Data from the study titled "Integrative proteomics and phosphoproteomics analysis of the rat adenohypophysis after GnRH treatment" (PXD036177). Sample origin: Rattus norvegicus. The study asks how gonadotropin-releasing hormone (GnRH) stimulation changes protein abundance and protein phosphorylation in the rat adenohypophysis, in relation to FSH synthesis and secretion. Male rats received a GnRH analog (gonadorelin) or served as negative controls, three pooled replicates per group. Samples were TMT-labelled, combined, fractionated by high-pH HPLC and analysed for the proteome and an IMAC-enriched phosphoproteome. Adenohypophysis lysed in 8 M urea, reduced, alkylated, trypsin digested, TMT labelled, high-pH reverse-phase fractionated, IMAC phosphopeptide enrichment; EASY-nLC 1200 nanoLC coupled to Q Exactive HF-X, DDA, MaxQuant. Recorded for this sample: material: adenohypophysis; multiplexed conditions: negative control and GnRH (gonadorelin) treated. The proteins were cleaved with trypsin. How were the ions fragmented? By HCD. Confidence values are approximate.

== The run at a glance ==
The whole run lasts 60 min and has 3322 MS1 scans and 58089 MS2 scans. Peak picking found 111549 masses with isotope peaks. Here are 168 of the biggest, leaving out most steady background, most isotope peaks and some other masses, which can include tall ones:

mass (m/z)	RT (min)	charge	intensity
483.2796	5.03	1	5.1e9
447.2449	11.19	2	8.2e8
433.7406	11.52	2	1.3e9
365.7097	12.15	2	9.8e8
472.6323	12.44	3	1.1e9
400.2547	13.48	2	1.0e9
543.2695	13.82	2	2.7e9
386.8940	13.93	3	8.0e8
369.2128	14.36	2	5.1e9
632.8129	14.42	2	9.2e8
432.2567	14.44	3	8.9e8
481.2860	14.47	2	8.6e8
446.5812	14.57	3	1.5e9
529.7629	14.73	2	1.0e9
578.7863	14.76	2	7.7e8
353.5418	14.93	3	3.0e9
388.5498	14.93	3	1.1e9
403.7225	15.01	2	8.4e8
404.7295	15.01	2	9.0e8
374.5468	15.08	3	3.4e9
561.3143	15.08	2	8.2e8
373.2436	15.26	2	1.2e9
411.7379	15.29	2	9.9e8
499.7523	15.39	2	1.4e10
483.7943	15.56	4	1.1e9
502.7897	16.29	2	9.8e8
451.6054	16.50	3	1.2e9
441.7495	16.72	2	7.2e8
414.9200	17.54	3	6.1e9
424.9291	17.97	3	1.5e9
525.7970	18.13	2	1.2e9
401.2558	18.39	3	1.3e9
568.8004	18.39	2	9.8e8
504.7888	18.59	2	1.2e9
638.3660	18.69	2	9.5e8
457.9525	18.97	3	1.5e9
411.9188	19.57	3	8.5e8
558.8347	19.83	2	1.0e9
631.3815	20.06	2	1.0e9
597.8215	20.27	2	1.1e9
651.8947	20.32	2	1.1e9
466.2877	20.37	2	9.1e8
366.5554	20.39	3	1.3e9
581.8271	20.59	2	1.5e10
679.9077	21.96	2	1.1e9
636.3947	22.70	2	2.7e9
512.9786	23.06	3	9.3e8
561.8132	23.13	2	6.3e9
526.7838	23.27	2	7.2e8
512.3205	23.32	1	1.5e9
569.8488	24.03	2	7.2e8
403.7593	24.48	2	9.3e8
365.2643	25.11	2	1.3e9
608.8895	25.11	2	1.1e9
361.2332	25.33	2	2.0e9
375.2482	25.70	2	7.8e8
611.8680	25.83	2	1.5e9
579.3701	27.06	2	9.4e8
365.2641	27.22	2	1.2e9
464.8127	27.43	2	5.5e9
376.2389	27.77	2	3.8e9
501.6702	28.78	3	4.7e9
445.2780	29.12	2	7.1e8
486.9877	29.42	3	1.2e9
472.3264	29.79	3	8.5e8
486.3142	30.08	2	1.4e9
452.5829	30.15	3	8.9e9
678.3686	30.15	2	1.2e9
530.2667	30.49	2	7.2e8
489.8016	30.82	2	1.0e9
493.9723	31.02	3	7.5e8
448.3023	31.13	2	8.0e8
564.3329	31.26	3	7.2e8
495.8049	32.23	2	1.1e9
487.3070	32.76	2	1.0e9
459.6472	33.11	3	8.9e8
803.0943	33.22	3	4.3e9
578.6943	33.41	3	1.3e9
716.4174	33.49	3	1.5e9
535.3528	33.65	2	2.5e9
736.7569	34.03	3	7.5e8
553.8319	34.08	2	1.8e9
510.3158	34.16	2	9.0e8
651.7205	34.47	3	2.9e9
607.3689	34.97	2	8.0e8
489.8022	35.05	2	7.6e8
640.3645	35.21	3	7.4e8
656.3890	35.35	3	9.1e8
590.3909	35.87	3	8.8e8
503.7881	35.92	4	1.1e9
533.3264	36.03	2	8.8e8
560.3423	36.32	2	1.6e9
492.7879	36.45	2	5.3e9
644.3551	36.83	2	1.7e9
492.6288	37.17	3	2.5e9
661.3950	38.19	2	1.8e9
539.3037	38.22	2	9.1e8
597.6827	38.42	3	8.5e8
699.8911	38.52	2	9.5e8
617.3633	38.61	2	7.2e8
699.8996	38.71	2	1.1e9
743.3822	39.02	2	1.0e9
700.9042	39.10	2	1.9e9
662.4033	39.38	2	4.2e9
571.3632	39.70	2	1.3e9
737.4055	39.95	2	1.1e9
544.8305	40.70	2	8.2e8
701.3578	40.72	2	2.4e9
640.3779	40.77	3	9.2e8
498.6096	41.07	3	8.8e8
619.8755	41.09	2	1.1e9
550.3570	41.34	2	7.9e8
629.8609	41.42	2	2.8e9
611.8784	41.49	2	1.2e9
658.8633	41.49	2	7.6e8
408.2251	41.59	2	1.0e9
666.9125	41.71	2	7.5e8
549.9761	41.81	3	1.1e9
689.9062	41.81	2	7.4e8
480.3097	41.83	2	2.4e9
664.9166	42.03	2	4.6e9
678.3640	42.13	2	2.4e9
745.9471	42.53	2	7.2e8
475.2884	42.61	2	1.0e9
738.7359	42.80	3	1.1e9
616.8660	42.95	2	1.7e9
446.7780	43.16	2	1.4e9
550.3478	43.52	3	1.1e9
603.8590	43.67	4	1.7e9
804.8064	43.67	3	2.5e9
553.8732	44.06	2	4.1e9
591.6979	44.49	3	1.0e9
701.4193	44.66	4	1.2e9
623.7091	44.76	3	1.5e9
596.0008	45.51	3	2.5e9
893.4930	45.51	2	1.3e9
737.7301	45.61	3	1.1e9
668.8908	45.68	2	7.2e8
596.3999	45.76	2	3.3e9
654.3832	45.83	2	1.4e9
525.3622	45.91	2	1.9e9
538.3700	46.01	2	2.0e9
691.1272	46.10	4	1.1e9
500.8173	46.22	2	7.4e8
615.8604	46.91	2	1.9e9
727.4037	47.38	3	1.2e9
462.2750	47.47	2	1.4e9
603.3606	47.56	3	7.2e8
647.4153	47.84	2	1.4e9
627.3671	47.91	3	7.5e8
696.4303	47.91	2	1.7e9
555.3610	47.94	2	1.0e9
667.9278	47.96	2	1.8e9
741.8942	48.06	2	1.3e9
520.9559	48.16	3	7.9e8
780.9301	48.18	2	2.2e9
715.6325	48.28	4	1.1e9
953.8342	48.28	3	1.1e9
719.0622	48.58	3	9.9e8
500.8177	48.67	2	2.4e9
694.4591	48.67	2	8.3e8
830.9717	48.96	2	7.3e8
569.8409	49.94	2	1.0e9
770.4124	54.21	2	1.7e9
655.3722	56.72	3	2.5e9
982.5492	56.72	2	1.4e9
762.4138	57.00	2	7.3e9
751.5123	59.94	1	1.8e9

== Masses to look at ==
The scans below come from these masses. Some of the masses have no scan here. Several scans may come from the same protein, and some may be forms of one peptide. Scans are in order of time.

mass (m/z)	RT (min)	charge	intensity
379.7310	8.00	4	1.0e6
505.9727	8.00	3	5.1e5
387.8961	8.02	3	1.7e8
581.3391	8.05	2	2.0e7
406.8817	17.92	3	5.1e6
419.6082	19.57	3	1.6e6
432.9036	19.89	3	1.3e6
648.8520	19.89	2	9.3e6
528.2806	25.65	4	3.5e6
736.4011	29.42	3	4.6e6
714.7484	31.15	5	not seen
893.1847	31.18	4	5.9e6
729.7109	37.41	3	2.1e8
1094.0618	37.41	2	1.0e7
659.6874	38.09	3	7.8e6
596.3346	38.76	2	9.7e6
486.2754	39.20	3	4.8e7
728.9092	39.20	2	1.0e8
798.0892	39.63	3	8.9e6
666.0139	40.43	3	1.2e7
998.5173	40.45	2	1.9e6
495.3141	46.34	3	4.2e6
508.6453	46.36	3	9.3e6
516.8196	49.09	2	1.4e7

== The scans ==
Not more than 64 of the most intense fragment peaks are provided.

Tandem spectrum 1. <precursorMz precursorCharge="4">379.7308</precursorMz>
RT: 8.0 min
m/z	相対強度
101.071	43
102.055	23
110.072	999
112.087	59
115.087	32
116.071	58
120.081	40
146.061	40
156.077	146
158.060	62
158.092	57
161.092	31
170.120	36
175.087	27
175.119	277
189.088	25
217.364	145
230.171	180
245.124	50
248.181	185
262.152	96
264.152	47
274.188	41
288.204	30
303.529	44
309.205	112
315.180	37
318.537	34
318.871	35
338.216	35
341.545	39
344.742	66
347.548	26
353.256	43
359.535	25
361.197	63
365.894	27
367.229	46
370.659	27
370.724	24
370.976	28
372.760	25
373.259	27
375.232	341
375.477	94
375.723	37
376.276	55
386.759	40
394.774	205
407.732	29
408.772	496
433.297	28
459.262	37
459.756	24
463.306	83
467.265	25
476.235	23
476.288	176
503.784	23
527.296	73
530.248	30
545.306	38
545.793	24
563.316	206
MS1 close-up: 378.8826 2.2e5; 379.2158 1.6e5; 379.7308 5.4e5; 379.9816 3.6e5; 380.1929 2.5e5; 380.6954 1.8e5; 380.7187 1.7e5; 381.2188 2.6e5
What each peak is: 175.119 y1 +R; 262.152 y2 +S; 375.232 y3 +L; 476.288 y4 +T; 563.316 y5 +S; 344.742 b2++ +[TMT6plex]-K[TMT6plex]T; 408.772 b3++ +Q; 318.537 b4+++ +H; 347.548 b5+++ +S; 158.092 y1-NH3; 245.124 y2-NH3; 459.262 y4-NH3; 545.306 y5-H2O; 375.477 precursor-NH3++++; 161.092 int ST-CO; 189.088 int ST; 101.071 Q immonium; 110.072 H immonium; 112.087 R-NH3 immonium; 230.171 cleaved tag; 318.871 b4+++ isotope
Putative peptide: [TMT6plex]-K[TMT6plex]TQHSTLSR (0.99)
Protein: Syntaxin-1A (Stx1a, P32851) (or a close relative)

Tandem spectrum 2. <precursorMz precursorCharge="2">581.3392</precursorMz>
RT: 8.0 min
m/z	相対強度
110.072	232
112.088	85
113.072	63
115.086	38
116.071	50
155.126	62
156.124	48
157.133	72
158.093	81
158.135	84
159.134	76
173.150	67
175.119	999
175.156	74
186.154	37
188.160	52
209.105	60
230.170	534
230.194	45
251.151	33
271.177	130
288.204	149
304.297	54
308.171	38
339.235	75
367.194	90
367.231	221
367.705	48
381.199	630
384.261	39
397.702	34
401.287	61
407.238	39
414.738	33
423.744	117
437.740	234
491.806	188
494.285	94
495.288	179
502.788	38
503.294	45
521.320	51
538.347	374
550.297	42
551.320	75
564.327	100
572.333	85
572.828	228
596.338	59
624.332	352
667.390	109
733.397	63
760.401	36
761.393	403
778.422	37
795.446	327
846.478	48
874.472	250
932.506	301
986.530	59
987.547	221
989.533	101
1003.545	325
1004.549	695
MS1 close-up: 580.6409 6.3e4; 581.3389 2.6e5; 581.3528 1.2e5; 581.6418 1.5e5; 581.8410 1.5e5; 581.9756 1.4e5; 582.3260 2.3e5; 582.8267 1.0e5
What each peak is: 175.119 y1 +R; 288.204 y2 +L; 401.287 y3 +I; 538.347 y4 +H; 667.390 y5 +E; 795.446 y6 +Q; 367.231 b1 +[TMT6plex]-H; 495.288 b2 +Q; 624.332 b3 +E; 761.393 b4 +H; 381.199 b4++; 874.472 b5 +I; 437.740 b5++; 494.285 b6++ +L; 158.093 y1-NH3; 271.177 y2-NH3; 384.261 y3-NH3; 521.320 y4-NH3; 778.422 y6-NH3; 339.235 a1; 596.338 a3; 733.397 a4; 846.478 a5; 572.333 precursor-H2O++; 572.828 precursor-NH3++; 251.151 int HI; 110.072 H immonium; 112.088 R-NH3 immonium; 230.170 cleaved tag
Putative peptide: [TMT6plex]-HQEHILR (0.99)
Protein: Transcription intermediary factor 1-beta (Trim28, O08629)

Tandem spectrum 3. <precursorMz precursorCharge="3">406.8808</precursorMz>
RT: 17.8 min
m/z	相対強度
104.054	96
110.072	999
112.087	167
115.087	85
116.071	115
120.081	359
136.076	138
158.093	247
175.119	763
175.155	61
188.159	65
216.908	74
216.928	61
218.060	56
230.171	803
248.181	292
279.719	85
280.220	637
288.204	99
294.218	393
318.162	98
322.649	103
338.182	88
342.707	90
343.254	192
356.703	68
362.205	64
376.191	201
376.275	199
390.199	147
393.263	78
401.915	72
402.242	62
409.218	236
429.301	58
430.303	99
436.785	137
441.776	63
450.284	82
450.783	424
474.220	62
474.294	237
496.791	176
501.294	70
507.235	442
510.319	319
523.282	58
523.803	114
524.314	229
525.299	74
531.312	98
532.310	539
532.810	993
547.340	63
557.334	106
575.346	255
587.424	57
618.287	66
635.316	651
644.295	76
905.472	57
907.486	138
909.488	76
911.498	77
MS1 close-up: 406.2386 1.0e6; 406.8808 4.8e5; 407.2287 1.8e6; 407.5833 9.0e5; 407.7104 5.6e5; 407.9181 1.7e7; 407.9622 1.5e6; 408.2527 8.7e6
What each peak is: 175.119 y1 +R; 376.191 y3 +NS; 507.235 y4 +M; 644.295 y5 +H; 322.649 y5++; 343.254 b1 +[TMT6plex]-L; 474.294 b2 +M; 575.346 b3 +T; 356.703 b4++ +H; 158.093 y1-NH3; 557.334 b3-H2O; 547.340 a3; 104.054 M immonium; 110.072 H immonium; 112.087 R-NH3 immonium; 230.171 cleaved tag
Putative peptide: [TMT6plex]-LMTHMNSR (0.99)
Protein: Hydroxysteroid dehydrogenase-like protein 2 (Hsdl2, Q4V8F9)

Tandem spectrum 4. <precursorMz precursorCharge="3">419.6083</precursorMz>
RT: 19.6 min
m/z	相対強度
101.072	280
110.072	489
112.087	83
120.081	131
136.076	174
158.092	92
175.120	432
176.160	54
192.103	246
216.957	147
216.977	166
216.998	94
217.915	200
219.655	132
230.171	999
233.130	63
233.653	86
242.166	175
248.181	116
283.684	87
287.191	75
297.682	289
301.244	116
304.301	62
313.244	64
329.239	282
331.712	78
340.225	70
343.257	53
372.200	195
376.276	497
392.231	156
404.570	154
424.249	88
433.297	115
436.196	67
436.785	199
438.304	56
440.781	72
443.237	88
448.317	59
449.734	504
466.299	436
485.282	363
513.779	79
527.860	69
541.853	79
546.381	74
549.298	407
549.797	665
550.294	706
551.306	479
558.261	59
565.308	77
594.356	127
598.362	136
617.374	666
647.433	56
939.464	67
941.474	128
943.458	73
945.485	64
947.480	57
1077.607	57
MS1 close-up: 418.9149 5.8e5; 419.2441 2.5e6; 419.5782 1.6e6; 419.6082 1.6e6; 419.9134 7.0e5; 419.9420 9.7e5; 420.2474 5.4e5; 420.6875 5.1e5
What each peak is: 175.120 y1 +R; 287.191 b1 +[TMT6plex]-G; 436.785 b4++ +VEK[TMT6plex]; 541.853 b6++ +PL; 158.092 y1-NH3; 112.087 R-NH3 immonium; 230.171 cleaved tag
Putative peptide: [TMT6plex]-GVEK[TMT6plex]PLR (0.55)
Protein: Insulin-like growth factor-binding protein 4 (Igfbp4, P21744), if the peptide is right

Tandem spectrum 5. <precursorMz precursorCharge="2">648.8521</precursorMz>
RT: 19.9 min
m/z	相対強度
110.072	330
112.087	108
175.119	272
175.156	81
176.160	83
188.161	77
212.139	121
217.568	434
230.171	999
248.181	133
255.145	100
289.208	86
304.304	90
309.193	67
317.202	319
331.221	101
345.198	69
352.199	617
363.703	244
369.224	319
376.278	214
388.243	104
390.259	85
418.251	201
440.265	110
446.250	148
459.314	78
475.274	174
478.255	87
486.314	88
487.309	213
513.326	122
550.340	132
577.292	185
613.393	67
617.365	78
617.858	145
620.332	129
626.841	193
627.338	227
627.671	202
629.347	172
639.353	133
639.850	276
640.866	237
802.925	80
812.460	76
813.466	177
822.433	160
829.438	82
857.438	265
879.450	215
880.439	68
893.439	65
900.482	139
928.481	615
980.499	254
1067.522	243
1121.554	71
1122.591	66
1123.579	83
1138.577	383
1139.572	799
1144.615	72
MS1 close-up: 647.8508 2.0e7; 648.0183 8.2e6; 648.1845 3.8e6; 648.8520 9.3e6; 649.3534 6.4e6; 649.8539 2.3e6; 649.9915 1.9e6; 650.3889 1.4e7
What each peak is: 175.119 y1 +R; 369.224 y3 +PP; 440.265 y4 +A; 822.433 y8; 879.450 y9 +G; 980.499 y10 +T; 317.202 b1 +[TMT6plex]-S; 418.251 b2 +T; 475.274 b3 +G; 629.347 b5 +PG; 857.438 b7 +PM; 928.481 b8 +A; 1122.591 b10 +PP; 255.145 y2-NH3; 352.199 y3-NH3; 289.208 a1; 390.259 a2; 900.482 a8; 639.850 precursor-H2O++; 112.087 R-NH3 immonium; 230.171 cleaved tag
Putative peptide: [TMT6plex]-STGPGPMAPPR (0.99)
Protein: Transcription intermediary factor 1-beta (Trim28, O08629)

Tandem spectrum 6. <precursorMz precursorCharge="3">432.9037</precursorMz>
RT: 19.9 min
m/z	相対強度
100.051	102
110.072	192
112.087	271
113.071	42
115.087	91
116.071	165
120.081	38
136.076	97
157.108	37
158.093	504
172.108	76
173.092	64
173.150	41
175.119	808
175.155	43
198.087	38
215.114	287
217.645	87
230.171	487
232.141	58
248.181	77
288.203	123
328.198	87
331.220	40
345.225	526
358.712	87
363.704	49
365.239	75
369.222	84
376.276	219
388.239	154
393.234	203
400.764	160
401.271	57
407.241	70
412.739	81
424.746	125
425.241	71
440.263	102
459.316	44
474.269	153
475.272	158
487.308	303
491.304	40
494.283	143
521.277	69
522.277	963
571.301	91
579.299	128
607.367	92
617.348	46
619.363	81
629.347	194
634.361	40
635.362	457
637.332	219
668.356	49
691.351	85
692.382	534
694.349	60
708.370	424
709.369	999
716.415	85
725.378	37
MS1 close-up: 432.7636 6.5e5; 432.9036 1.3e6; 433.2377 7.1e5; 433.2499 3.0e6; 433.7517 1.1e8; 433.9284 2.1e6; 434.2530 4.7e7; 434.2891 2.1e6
The same neutral mass as scan 5, at another charge and at about the same time. The peaks in common include scan 5's b3, b5, y1, y3 and y4.
What each peak is: 175.119 y1 +R; 369.222 y3 +PP; 440.263 y4 +A; 571.301 y5 +M; 668.356 y6 +P; 725.378 y7 +G; 475.272 b3 +[TMT6plex]-STG; 629.347 b5 +PG; 157.108 y1-H2O; 158.093 y1-NH3; 112.087 R-NH3 immonium; 230.171 cleaved tag
Putative peptide: [TMT6plex]-STGPGPMAPPR (0.98)
Protein: Transcription intermediary factor 1-beta (Trim28, O08629)

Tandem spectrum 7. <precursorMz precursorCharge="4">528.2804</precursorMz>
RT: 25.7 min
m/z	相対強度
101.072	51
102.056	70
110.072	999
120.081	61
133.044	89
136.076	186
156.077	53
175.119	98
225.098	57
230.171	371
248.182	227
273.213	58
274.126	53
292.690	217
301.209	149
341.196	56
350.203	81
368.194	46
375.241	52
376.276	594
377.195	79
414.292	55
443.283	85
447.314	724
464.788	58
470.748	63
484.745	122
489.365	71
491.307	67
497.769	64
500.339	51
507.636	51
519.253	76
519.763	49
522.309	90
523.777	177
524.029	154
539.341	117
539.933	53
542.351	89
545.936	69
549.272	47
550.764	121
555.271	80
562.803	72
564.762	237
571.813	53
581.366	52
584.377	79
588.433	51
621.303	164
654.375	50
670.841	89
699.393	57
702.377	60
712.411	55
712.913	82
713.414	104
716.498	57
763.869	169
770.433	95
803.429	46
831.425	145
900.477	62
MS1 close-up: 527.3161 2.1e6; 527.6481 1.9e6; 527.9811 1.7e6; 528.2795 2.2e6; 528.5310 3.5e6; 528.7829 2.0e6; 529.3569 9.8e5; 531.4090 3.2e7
What each peak is: 376.276 y1 +K[TMT6plex]; 447.314 y2 +A; 584.377 y3 +H; 292.690 y3++; 699.393 y4 +N[Deamidated]; 350.203 y4++; 770.433 y5 +A; 571.813 y8++ +C[Carbamidomethyl]LV; 443.283 b2 +[TMT6plex]-VN; 542.351 b3 +V; 702.377 b4 +C[Carbamidomethyl]; 831.425 b5 +E; 484.745 b6++ +H; 564.762 b7++ +C[Carbamidomethyl]; 621.303 b8++ +L; 670.841 b9++ +V; 763.869 b11++ +AN[Deamidated]; 555.271 b12+++ +H; 803.429 a5; 523.777 precursor-H2O++++; 524.029 precursor-NH3++++; 102.056 E immonium; 110.072 H immonium; 133.044 C(cam) immonium; 230.171 cleaved tag
Putative peptide: [TMT6plex]-VNVC[Carbamidomethyl]EHC[Carbamidomethyl]LVAN[Deamidated]HAK[TMT6plex] (0.99)
Protein: Zinc finger protein-like 1 (Zfpl1, A6HZD4)

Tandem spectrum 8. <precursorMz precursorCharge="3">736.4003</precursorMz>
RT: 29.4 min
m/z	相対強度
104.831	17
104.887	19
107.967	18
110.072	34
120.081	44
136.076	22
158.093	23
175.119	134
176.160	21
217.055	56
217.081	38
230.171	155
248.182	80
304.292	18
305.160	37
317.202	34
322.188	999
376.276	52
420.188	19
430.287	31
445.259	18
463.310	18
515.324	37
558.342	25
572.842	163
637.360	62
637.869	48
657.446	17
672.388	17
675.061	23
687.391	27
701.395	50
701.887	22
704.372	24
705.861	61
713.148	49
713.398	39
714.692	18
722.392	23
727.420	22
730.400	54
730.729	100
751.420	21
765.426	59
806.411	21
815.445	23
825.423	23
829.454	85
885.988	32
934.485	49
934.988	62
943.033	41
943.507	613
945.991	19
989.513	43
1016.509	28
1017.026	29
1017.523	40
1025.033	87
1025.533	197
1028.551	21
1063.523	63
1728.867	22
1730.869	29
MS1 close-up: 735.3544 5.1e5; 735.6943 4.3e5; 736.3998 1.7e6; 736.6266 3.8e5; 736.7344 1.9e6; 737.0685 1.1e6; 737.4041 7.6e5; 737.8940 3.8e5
What each peak is: 175.119 y1 +R; 322.188 y2 +F; 806.411 y6; 934.485 y7 +Q; 1063.523 y8 +E; 825.423 y11++ +NK[TMT6plex]D; 945.991 y13++ +LQ; 317.202 b1 +[TMT6plex]-S; 430.287 b2 +L; 558.342 b3 +Q; 672.388 b4 +N; 515.324 b5++ +K[TMT6plex]; 572.842 b6++ +D; 637.360 b7++ +E; 701.395 b8++ +Q; 765.426 b9++ +Q; 829.454 b10++ +Q; 885.988 b11++ +L; 943.507 b12++ +D; 1017.026 b13++ +F; 158.093 y1-NH3; 305.160 y2-NH3; 420.188 y3-NH3; 934.988 b12-NH3++; 730.400 precursor-H2O+++; 730.729 precursor-NH3+++; 120.081 F immonium; 230.171 cleaved tag; 1017.523 b13++ isotope
Putative peptide: [TMT6plex]-SLQNK[TMT6plex]DEQQQLDFR (0.99)
Protein: Inactive tyrosine-protein kinase 7 (Ptk7, A0A8I6ALM9)

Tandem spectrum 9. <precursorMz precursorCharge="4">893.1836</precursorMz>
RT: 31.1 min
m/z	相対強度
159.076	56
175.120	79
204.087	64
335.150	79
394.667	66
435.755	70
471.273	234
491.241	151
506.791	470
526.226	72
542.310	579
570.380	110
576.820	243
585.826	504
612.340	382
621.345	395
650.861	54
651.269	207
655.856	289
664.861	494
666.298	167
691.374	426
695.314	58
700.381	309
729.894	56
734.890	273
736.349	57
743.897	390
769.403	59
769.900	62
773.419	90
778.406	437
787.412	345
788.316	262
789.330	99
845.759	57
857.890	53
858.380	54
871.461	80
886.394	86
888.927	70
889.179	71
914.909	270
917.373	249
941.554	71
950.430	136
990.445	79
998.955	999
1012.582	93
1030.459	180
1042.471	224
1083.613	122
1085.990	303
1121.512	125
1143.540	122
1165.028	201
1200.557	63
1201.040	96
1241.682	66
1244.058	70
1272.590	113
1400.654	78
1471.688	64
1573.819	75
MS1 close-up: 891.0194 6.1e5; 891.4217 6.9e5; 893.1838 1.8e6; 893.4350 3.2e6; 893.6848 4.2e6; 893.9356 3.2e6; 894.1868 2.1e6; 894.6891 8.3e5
What each peak is: 175.120 y1 +R; 335.150 y2 +C[Carbamidomethyl]; 491.241 y4 +GV; 651.269 y5 +C[Carbamidomethyl]; 394.667 y6++ +H; 917.373 y7 +E; 1030.459 y8 +L; 1143.540 y9 +L; 1272.590 y10 +E; 1400.654 y11 +Q; 1471.688 y12 +A; 736.349 y12++; 857.890 y15++ +GGE; 886.394 y16++ +G; 914.909 y17++ +G; 950.430 y18++ +A; 998.955 y19++ +P; 666.298 y19+++; 1042.471 y20++ +S; 695.314 y20+++; 1085.990 y21++ +S; 1121.512 y22++ +A; 1165.028 y23++ +S; 1200.557 y24++ +A; 1244.058 y25++ +S; 435.755 b7++; 471.273 b8++ +A; 1012.582 b9 +A; 506.791 b9++; 1083.613 b10 +A; 542.310 b10++; 585.826 b11++ +S; 1241.682 b12 +A; 621.345 b12++; 664.861 b13++ +S; 700.381 b14++ +A; 743.897 b15++ +S; 1573.819 b16 +S; 787.412 b16++; 871.461 b18++ +PA; 990.445 y19-NH3++; 576.820 b11-H2O++; 612.340 b12-H2O++; 655.856 b13-H2O++; 691.374 b14-H2O++; 734.890 b15-H2O++; 778.406 b16-H2O++; 888.927 precursor-NH3++++; 159.076 int AS; 889.179 precursor-NH3++++ isotope
Putative peptide: [TMT6plex]-RPAASSAAAASASASSPAGGGGEAQELLEHC[Carbamidomethyl]GVC[Carbamidomethyl]R (0.98)
Protein: Transcription intermediary factor 1-beta (Trim28, O08629)

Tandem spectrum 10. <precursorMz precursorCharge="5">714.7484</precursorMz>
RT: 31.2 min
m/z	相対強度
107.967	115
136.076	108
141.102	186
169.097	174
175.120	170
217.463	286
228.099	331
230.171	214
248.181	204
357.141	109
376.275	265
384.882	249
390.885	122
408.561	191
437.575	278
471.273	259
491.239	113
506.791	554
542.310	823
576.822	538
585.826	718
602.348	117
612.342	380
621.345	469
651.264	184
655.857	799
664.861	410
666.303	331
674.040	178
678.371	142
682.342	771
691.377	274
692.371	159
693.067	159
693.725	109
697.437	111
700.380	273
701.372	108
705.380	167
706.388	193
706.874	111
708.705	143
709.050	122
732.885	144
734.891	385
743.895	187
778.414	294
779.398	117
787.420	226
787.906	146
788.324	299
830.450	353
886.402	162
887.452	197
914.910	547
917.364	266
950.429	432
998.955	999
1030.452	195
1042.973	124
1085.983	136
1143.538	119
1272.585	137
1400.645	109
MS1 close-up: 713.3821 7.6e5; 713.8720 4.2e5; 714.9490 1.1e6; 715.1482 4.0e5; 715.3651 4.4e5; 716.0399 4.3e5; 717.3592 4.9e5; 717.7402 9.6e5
Same neutral mass as scan 9, at another charge and at about the same time. Shared peaks include that scan's y10, y11, y16++, y17++, y18++, y19++, y19+++ and y21++.
What each peak is: 175.120 y1 +R; 491.239 y4 +GVC[Carbamidomethyl]; 788.324 y6 +HC[Carbamidomethyl]; 1030.452 y8 +LE; 1143.538 y9 +L; 1272.585 y10 +E; 1400.645 y11 +Q; 886.402 y16++; 914.910 y17++ +G; 950.429 y18++ +A; 998.955 y19++ +P; 666.303 y19+++; 1085.983 y21++ +SS; 471.273 b8++; 506.791 b9++ +A; 542.310 b10++ +A; 585.826 b11++ +S; 621.345 b12++ +A; 664.861 b13++ +S; 700.380 b14++ +A; 743.895 b15++ +S; 787.420 b16++ +S; 576.822 b11-H2O++; 612.342 b12-H2O++; 655.857 b13-H2O++; 691.377 b14-H2O++; 734.891 b15-H2O++; 778.414 b16-H2O++; 141.102 int PA-CO; 169.097 int PA; 230.171 cleaved tag
Putative peptide: [TMT6plex]-RPAASSAAAASASASSPAGGGGEAQELLEHC[Carbamidomethyl]GVC[Carbamidomethyl]R (0.98)
Protein: Transcription intermediary factor 1-beta (Trim28, O08629)

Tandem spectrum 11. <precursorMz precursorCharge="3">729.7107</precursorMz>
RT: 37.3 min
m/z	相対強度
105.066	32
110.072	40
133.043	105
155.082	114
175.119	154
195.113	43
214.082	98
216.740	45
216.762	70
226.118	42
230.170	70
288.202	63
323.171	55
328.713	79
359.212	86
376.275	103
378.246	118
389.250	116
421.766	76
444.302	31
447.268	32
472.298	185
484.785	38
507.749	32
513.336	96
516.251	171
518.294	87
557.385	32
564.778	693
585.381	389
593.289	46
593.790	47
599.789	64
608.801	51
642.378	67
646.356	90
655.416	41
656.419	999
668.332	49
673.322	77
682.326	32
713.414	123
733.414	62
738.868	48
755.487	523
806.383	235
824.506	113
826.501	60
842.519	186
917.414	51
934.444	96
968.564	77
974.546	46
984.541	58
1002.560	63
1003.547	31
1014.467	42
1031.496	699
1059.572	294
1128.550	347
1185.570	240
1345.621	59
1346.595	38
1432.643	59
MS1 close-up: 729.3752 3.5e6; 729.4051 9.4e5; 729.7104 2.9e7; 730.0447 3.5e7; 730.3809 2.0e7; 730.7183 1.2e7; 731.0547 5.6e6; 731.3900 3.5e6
What each peak is: 175.119 y1 +R; 288.202 y2 +I; 389.250 y3 +T; 518.294 y4 +E; 646.356 y5 +Q; 806.383 y6 +C[Carbamidomethyl]; 934.444 y7 +Q; 1031.496 y8 +P; 516.251 y8++; 1128.550 y9 +P; 564.778 y9++; 1185.570 y10 +G; 593.289 y10++; 1432.643 y12 +SC[Carbamidomethyl]; 359.212 b1 +[TMT6plex]-E; 472.298 b2 +I; 585.381 b3 +I; 656.419 b4 +A; 755.487 b5 +V; 842.519 b6 +S; 1002.560 b7 +C[Carbamidomethyl]; 1059.572 b8 +G; 917.414 y7-NH3; 1014.467 y8-NH3; 824.506 b6-H2O; 984.541 b7-H2O; 444.302 a2; 557.385 a3; 155.082 int GP; 195.113 int PP; 226.118 int PQ; 323.171 int PPQ; 133.043 C(cam) immonium; 230.170 cleaved tag; 593.790 y10++ isotope
Putative peptide: [TMT6plex]-EIIAVSC[Carbamidomethyl]GPPQC[Carbamidomethyl]QETIR (0.99)
Protein: Electron transfer flavoprotein subunit beta (Etfb, Q68FU3)
Probably mixed in: [TMT6plex]-FLQDHGSDSFLAEHK[TMT6plex] (3+), giving 376.275 y1; 513.336 y2; 642.378 y3; 713.414 y4; 733.414 b4; 826.501 y5

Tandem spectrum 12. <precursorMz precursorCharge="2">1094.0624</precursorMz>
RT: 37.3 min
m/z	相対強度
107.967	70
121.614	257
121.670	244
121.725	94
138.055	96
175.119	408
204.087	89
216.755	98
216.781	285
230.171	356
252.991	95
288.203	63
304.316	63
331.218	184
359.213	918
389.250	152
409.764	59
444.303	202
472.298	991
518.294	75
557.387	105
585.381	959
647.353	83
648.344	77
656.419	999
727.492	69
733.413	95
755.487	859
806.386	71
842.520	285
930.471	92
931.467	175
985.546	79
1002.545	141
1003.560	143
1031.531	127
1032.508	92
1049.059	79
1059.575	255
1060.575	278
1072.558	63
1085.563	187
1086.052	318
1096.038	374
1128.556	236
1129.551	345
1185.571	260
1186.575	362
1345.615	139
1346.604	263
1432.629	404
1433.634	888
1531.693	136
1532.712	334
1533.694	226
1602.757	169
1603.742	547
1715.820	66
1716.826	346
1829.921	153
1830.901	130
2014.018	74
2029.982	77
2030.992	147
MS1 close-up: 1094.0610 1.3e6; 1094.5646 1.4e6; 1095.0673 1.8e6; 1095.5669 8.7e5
Same neutral mass as scan 11, at another charge and at about the same time. Shared peaks include scan 11's y1, y2, y3, y4, y6, y9, y10 and y12.
What each peak is: 175.119 y1 +R; 288.203 y2 +I; 389.250 y3 +T; 518.294 y4 +E; 806.386 y6 +C[Carbamidomethyl]Q; 1128.556 y9 +PPQ; 1185.571 y10 +G; 1345.615 y11 +C[Carbamidomethyl]; 1432.629 y12 +S; 1531.693 y13 +V; 1715.820 y15 +IA; 359.213 b1 +[TMT6plex]-E; 472.298 b2 +I; 585.381 b3 +I; 656.419 b4 +A; 755.487 b5 +V; 842.520 b6 +S; 1002.545 b7 +C[Carbamidomethyl]; 1059.575 b8 +G; 331.218 a1; 444.303 a2; 557.387 a3; 727.492 a5; 230.171 cleaved tag; 1060.575 b8 isotope; 1186.575 y10 isotope
Putative peptide: [TMT6plex]-EIIAVSC[Carbamidomethyl]GPPQC[Carbamidomethyl]QETIR (0.99)
Protein: Electron transfer flavoprotein subunit beta (Etfb, Q68FU3)

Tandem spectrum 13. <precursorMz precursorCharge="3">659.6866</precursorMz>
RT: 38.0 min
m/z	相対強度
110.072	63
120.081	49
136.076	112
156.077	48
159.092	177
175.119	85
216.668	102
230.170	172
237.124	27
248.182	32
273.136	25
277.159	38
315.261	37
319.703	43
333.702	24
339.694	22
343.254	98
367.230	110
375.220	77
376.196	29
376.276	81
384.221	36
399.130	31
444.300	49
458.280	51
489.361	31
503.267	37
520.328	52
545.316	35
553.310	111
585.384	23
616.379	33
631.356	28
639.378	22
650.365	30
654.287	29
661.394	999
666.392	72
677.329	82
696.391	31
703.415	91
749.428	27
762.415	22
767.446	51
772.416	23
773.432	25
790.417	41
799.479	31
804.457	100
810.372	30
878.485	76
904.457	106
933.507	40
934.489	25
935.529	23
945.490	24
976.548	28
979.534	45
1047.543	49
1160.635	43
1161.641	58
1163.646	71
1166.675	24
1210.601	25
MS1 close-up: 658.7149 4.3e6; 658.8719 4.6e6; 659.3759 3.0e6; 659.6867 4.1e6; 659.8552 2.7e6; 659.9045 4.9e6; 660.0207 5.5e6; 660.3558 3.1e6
What each peak is: 175.119 y1 +R; 616.379 y5; 703.415 y6 +S; 804.457 y7 +T; 933.507 y8 +E; 1047.543 y9 +N; 1210.601 y10 +Y; 367.230 b1 +[TMT6plex]-H; 553.310 b2 +W; 277.159 b2++; 666.392 b3 +I; 333.702 b3++; 767.446 b4 +T; 384.221 b4++; 749.428 b4-H2O; 375.220 b4-H2O++; 110.072 H immonium; 136.076 Y immonium; 159.092 W immonium; 230.170 cleaved tag
Putative peptide: [TMT6plex]-HWITYNETSSQLLR (0.99)
Protein: Protein THEM6 (Them6, Q5XIE1)

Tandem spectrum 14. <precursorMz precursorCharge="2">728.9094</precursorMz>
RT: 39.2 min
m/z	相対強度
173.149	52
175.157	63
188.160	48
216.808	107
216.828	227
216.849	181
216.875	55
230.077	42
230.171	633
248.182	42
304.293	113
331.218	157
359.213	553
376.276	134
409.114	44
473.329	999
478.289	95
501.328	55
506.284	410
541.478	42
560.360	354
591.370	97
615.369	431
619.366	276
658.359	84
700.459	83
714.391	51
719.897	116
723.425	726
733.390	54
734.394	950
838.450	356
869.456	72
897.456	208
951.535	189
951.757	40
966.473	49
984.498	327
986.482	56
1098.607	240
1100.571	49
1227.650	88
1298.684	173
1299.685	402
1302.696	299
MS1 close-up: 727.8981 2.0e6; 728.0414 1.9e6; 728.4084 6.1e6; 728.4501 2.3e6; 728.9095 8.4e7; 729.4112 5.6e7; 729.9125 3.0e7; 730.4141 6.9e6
What each peak is: 376.276 y1 +K[TMT6plex]; 473.329 y2 +P; 560.360 y3 +S; 723.425 y4 +Y; 838.450 y5 +D; 951.535 y6 +I; 1098.607 y7 +F; 359.213 b1 +[TMT6plex]-E; 506.284 b2 +F; 619.366 b3 +I; 734.394 b4 +D; 897.456 b5 +Y; 984.498 b6 +S; 966.473 b6-H2O; 331.218 a1; 478.289 a2; 591.370 a3; 869.456 a5; 719.897 precursor-H2O++; 230.171 cleaved tag
Putative peptide: [TMT6plex]-EFIDYSPK[TMT6plex] (0.99)
Protein: NADH dehydrogenase [ubiquinone] 1 beta subcomplex subunit 5, mitochondrial (Ndufb5, D4A565)

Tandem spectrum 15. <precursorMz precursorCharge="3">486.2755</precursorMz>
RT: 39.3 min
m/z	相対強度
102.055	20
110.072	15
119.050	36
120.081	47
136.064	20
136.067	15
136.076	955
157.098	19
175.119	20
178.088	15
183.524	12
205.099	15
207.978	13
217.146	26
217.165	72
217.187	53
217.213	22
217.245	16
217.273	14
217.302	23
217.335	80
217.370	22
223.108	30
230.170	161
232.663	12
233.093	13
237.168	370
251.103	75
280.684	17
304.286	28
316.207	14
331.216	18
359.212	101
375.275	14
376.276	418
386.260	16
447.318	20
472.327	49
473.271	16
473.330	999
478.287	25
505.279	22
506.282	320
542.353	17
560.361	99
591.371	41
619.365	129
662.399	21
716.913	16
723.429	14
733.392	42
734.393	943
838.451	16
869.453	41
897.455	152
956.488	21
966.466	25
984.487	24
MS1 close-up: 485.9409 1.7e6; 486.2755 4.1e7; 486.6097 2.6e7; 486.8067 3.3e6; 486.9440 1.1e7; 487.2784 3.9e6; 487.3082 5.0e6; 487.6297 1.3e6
Same neutral mass as scan 14, in a different charge state and at about the same time. Shared peaks include that scan's b4, b5, b6, y1, y2, y3, y4 and y5.
What each peak is: 376.276 y1 +K[TMT6plex]; 473.330 y2 +P; 237.168 y2++; 560.361 y3 +S; 280.684 y3++; 723.429 y4 +Y; 838.451 y5 +D; 359.212 b1 +[TMT6plex]-E; 506.282 b2 +F; 619.365 b3 +I; 734.393 b4 +D; 897.455 b5 +Y; 984.487 b6 +S; 542.353 y3-H2O; 331.216 a1; 478.287 a2; 591.371 a3; 956.488 a6; 223.108 int YS-CO; 233.093 int YS-H2O; 251.103 int YS; 102.055 E immonium; 120.081 F immonium; 136.076 Y immonium; 230.170 cleaved tag
Putative peptide: [TMT6plex]-EFIDYSPK[TMT6plex] (0.99)
Protein: NADH dehydrogenase [ubiquinone] 1 beta subcomplex subunit 5, mitochondrial (Ndufb5, D4A565)

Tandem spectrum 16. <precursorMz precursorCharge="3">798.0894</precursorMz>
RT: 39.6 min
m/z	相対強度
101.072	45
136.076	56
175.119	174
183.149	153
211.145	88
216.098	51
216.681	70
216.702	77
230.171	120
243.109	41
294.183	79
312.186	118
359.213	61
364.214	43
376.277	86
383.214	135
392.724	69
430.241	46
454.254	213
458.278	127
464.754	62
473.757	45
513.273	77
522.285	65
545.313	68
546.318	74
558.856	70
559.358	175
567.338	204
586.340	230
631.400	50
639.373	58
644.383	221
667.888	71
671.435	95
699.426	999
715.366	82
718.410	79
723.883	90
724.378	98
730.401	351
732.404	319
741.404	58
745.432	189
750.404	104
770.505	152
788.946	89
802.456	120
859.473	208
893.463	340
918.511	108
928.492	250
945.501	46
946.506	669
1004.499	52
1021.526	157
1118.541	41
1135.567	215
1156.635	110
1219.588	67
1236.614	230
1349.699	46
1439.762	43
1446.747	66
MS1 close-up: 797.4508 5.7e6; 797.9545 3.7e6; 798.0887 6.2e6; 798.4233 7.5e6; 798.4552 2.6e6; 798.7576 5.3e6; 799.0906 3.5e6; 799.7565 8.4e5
What each peak is: 175.119 y1 +R; 383.214 y3 +AH; 454.254 y4 +A; 567.338 y5 +L; 730.401 y6 +Y; 893.463 y7 +Y; 1021.526 y8 +Q; 1135.567 y9 +N; 1236.614 y10 +T; 1349.699 y11 +L; 1446.747 y12 +P; 723.883 y12++; 458.278 b2 +[TMT6plex]-VE; 545.313 b3 +S; 644.383 b4 +V; 745.432 b5 +T; 802.456 b6 +G; 859.473 b7 +G; 946.506 b8 +S; 1156.635 b10 +PL; 1004.499 y8-NH3; 1118.541 y9-NH3; 1219.588 y10-NH3; 715.366 y12-NH3++; 928.492 b8-H2O; 918.511 a8; 183.149 int PL-CO; 211.145 int PL; 216.098 int TN; 243.109 int NQ; 101.072 Q immonium; 136.076 Y immonium; 230.171 cleaved tag; 724.378 y12++ isotope
Putative peptide: [TMT6plex]-VESVTGGSPLTNQYYLAAHR (0.99)
Protein: All-trans-retinol 13,14-reductase (Retsat, Q8VHE9)

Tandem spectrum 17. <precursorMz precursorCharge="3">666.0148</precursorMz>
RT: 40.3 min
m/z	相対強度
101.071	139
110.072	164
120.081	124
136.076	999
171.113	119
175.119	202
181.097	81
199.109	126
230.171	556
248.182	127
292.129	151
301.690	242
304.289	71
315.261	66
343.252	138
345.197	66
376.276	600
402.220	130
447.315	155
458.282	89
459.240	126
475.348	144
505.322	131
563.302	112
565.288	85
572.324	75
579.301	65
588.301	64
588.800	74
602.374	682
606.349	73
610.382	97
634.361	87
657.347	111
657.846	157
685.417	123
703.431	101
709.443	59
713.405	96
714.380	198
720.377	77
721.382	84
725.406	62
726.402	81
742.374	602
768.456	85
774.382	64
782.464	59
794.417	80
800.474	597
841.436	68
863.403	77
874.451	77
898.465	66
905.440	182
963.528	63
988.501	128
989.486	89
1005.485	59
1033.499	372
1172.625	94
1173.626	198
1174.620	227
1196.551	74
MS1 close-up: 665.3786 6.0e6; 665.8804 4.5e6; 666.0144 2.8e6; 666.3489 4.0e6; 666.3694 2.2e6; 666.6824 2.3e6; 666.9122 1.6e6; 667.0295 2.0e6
What each peak is: 376.276 y1 +K[TMT6plex]; 505.322 y2 +E; 602.374 y3 +P; 301.690 y3++; 703.431 y4 +T; 800.474 y5 +P; 963.528 y6 +Y; 402.220 b2 +[TMT6plex]-GD; 459.240 b3 +G; 742.374 b5 +PW; 905.440 b6 +Y; 1033.499 b7 +Q; 1196.551 b8 +Y; 685.417 y4-H2O; 782.464 y5-H2O; 714.380 a5; 171.113 int PT-CO; 181.097 int PT-H2O; 199.109 int PT; 292.129 int YQ; 101.071 Q immonium; 136.076 Y immonium; 230.171 cleaved tag
Putative peptide: [TMT6plex]-GDGPWYQYPTPEK[TMT6plex] (0.99)
Protein: NADH dehydrogenase [ubiquinone] 1 beta subcomplex subunit 5, mitochondrial (Ndufb5, D4A565)

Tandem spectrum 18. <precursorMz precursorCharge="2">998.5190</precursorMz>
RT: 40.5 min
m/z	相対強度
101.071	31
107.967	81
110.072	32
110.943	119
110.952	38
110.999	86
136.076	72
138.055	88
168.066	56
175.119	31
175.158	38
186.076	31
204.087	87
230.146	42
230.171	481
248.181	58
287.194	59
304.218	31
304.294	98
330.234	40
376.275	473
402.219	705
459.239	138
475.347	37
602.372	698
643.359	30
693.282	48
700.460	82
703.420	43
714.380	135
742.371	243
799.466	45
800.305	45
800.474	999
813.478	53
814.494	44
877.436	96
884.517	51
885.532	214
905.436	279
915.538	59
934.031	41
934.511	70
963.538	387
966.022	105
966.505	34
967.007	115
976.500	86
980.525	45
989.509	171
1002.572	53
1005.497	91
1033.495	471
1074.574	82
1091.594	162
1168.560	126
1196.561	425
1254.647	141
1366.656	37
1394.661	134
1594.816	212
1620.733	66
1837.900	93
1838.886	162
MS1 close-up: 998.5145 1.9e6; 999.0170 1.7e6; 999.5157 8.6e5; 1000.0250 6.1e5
The same neutral mass as scan 17, in a different charge state and at about the same time. Shared peaks include scan 17's b6, b7, b8, y1, y3, y4, y5 and y6.
What each peak is: 376.275 y1 +K[TMT6plex]; 602.372 y3 +PE; 703.420 y4 +T; 800.474 y5 +P; 963.538 y6 +Y; 1091.594 y7 +Q; 1254.647 y8 +Y; 1594.816 y11 +GPW; 287.194 b1 +[TMT6plex]-G; 402.219 b2 +D; 459.239 b3 +G; 742.371 b5 +PW; 905.436 b6 +Y; 1033.495 b7 +Q; 1196.561 b8 +Y; 1394.661 b10 +PT; 1074.574 y7-NH3; 714.380 a5; 877.436 a6; 1005.497 a7; 1168.560 a8; 1366.656 a10; 989.509 precursor-H2O++; 101.071 Q immonium; 136.076 Y immonium; 230.171 cleaved tag
Putative peptide: [TMT6plex]-GDGPWYQYPTPEK[TMT6plex] (0.99)
Protein: NADH dehydrogenase [ubiquinone] 1 beta subcomplex subunit 5, mitochondrial (Ndufb5, D4A565)

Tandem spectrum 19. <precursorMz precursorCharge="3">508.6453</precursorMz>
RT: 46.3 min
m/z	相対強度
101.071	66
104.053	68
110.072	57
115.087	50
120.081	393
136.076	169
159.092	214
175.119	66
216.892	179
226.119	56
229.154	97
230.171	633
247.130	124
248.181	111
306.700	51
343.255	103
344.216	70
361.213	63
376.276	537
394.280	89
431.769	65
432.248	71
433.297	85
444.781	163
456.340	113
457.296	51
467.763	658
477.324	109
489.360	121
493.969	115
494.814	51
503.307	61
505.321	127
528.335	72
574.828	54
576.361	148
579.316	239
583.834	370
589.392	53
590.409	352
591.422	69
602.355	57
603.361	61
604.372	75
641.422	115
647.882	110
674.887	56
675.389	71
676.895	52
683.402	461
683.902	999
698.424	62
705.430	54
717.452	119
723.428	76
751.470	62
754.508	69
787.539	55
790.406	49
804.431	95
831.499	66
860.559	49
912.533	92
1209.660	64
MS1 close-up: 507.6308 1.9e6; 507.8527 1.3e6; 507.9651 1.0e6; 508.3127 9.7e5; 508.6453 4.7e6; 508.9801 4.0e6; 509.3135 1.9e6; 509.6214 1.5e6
What each peak is: 376.276 y1 +K[TMT6plex]; 477.324 y2 +T; 590.409 y3 +L; 344.216 b1 +[TMT6plex]-N; 457.296 b2 +L; 101.071 Q immonium; 230.171 cleaved tag
Putative peptide: [TMT6plex]-NLLQVDLTK[TMT6plex], carrying a sodium ion in place of a proton (+21.982 Da) at an undetermined site (0.40); or [TMT6plex]-LLFREMEK[TMT6plex] (0.05)
Protein: cAMP-dependent protein kinase catalytic subunit beta (Prkacb, P68182) (or a close relative), if the peptide is right

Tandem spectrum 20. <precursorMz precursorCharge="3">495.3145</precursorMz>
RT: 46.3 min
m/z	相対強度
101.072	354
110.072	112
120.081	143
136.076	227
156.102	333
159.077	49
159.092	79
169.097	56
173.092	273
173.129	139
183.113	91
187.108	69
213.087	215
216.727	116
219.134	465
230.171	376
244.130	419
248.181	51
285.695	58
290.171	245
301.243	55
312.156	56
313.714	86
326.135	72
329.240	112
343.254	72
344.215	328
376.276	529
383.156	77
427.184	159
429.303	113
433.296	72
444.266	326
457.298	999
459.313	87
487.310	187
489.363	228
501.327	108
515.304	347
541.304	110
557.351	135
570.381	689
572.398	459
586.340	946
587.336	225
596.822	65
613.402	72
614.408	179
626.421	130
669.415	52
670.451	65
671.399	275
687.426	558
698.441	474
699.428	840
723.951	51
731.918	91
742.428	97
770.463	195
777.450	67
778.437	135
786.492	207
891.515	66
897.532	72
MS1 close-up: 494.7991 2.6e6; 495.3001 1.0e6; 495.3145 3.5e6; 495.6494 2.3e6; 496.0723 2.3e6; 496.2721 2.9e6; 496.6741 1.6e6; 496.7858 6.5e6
What each peak is: 376.276 y1 +K[TMT6plex]; 459.313 y2 +T[Dehydrated]; 572.398 y3 +L; 687.426 y4 +D; 786.492 y5 +V; 344.215 b1 +[TMT6plex]-N; 457.298 b2 +L; 570.381 b3 +L; 698.441 b4 +Q; 669.415 y4-H2O; 897.532 y6-NH3; 429.303 a2; 312.156 int DLT[Dehydrated]; 101.072 Q immonium; 230.171 cleaved tag
Putative peptide: [TMT6plex]-NLLQVDLT[Dehydrated]K[TMT6plex] (0.90)
Protein: cAMP-dependent protein kinase catalytic subunit beta (Prkacb, P68182) (or a close relative)

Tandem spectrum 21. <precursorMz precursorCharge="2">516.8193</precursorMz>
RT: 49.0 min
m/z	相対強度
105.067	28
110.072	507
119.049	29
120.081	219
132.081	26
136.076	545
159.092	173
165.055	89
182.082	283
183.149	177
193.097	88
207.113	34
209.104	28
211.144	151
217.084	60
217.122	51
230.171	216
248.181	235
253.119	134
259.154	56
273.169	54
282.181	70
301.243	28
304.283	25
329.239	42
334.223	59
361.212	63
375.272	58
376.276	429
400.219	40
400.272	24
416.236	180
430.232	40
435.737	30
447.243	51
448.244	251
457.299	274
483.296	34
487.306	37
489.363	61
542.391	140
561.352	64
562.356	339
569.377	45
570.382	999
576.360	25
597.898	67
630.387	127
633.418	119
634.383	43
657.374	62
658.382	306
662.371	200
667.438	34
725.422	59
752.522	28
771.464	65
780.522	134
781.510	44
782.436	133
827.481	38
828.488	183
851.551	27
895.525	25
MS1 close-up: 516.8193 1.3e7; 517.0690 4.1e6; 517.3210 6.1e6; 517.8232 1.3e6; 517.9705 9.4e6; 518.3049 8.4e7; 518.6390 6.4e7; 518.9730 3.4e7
What each peak is: 182.082 y1 +Y; 253.119 y2 +A; 329.239 b1 +[TMT6plex]-V; 400.272 b2 +A; 457.299 b3 +G; 570.382 b4 +I; 667.438 b5 +P; 780.522 b6 +L; 851.551 b7 +A; 301.243 a1; 542.391 a4; 752.522 a6; 282.181 int PLA; 136.076 Y immonium; 230.171 cleaved tag
Putative peptide: [TMT6plex]-VAGIPLAY (0.99)
Protein: ADP-ribosylhydrolase ARH3 (Adprs, F7FP45)

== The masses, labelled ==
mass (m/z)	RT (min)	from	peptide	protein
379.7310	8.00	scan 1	[TMT6plex]-K[TMT6plex]TQHSTLSR	Stx1a (or a close relative)
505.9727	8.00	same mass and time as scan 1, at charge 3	[TMT6plex]-K[TMT6plex]TQHSTLSR	Stx1a (or a close relative)
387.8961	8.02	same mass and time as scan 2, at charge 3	[TMT6plex]-HQEHILR	Trim28
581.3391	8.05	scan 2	[TMT6plex]-HQEHILR	Trim28
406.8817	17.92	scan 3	[TMT6plex]-LMTHMNSR	Hsdl2
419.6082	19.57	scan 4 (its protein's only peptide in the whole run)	[TMT6plex]-GVEK[TMT6plex]PLR (uncertain)	Igfbp4, if the peptide is right (rests on one peptide)
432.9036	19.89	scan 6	[TMT6plex]-STGPGPMAPPR	Trim28
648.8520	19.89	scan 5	[TMT6plex]-STGPGPMAPPR	Trim28
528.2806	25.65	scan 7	[TMT6plex]-VNVC[Carbamidomethyl]EHC[Carbamidomethyl]LVAN[Deamidated]HAK[TMT6plex]	Zfpl1
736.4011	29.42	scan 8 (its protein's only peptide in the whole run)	[TMT6plex]-SLQNK[TMT6plex]DEQQQLDFR	Ptk7 (rests on one peptide)
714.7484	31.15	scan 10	[TMT6plex]-RPAASSAAAASASASSPAGGGGEAQELLEHC[Carbamidomethyl]GVC[Carbamidomethyl]R	Trim28
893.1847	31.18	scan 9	[TMT6plex]-RPAASSAAAASASASSPAGGGGEAQELLEHC[Carbamidomethyl]GVC[Carbamidomethyl]R	Trim28
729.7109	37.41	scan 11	[TMT6plex]-EIIAVSC[Carbamidomethyl]GPPQC[Carbamidomethyl]QETIR	Etfb
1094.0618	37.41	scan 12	[TMT6plex]-EIIAVSC[Carbamidomethyl]GPPQC[Carbamidomethyl]QETIR	Etfb
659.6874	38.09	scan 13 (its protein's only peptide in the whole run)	[TMT6plex]-HWITYNETSSQLLR	Them6 (rests on one peptide)
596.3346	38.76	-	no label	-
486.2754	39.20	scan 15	[TMT6plex]-EFIDYSPK[TMT6plex]	Ndufb5
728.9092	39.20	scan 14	[TMT6plex]-EFIDYSPK[TMT6plex]	Ndufb5
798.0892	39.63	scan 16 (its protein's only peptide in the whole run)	[TMT6plex]-VESVTGGSPLTNQYYLAAHR	Retsat (rests on one peptide)
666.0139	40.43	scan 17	[TMT6plex]-GDGPWYQYPTPEK[TMT6plex]	Ndufb5
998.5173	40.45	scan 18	[TMT6plex]-GDGPWYQYPTPEK[TMT6plex]	Ndufb5
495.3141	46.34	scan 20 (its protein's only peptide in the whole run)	[TMT6plex]-NLLQVDLT[Dehydrated]K[TMT6plex]	Prkacb (or a close relative) (rests on one peptide)
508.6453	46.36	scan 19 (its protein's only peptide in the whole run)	[TMT6plex]-NLLQVDLTK[TMT6plex], carrying a sodium ion in place of a proton (+21.982 Da) at an undetermined site (only a guess)	Prkacb (or a close relative), if the peptide is right (rests on one peptide)
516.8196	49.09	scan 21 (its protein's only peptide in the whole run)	[TMT6plex]-VAGIPLAY	Adprs (rests on one peptide)

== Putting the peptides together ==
- Scans 2, 5, 6, 9 and 10: 3 peptides of Transcription intermediary factor 1-beta (Trim28, O08629). These scans cover residues 37-71, 343-349 and 419-429 of its 835 residues.
- Scans 14, 15, 17 and 18: 2 peptides of NADH dehydrogenase [ubiquinone] 1 beta subcomplex subunit 5, mitochondrial (Ndufb5, D4A565). These scans cover residues 206-226 of its 231 residues.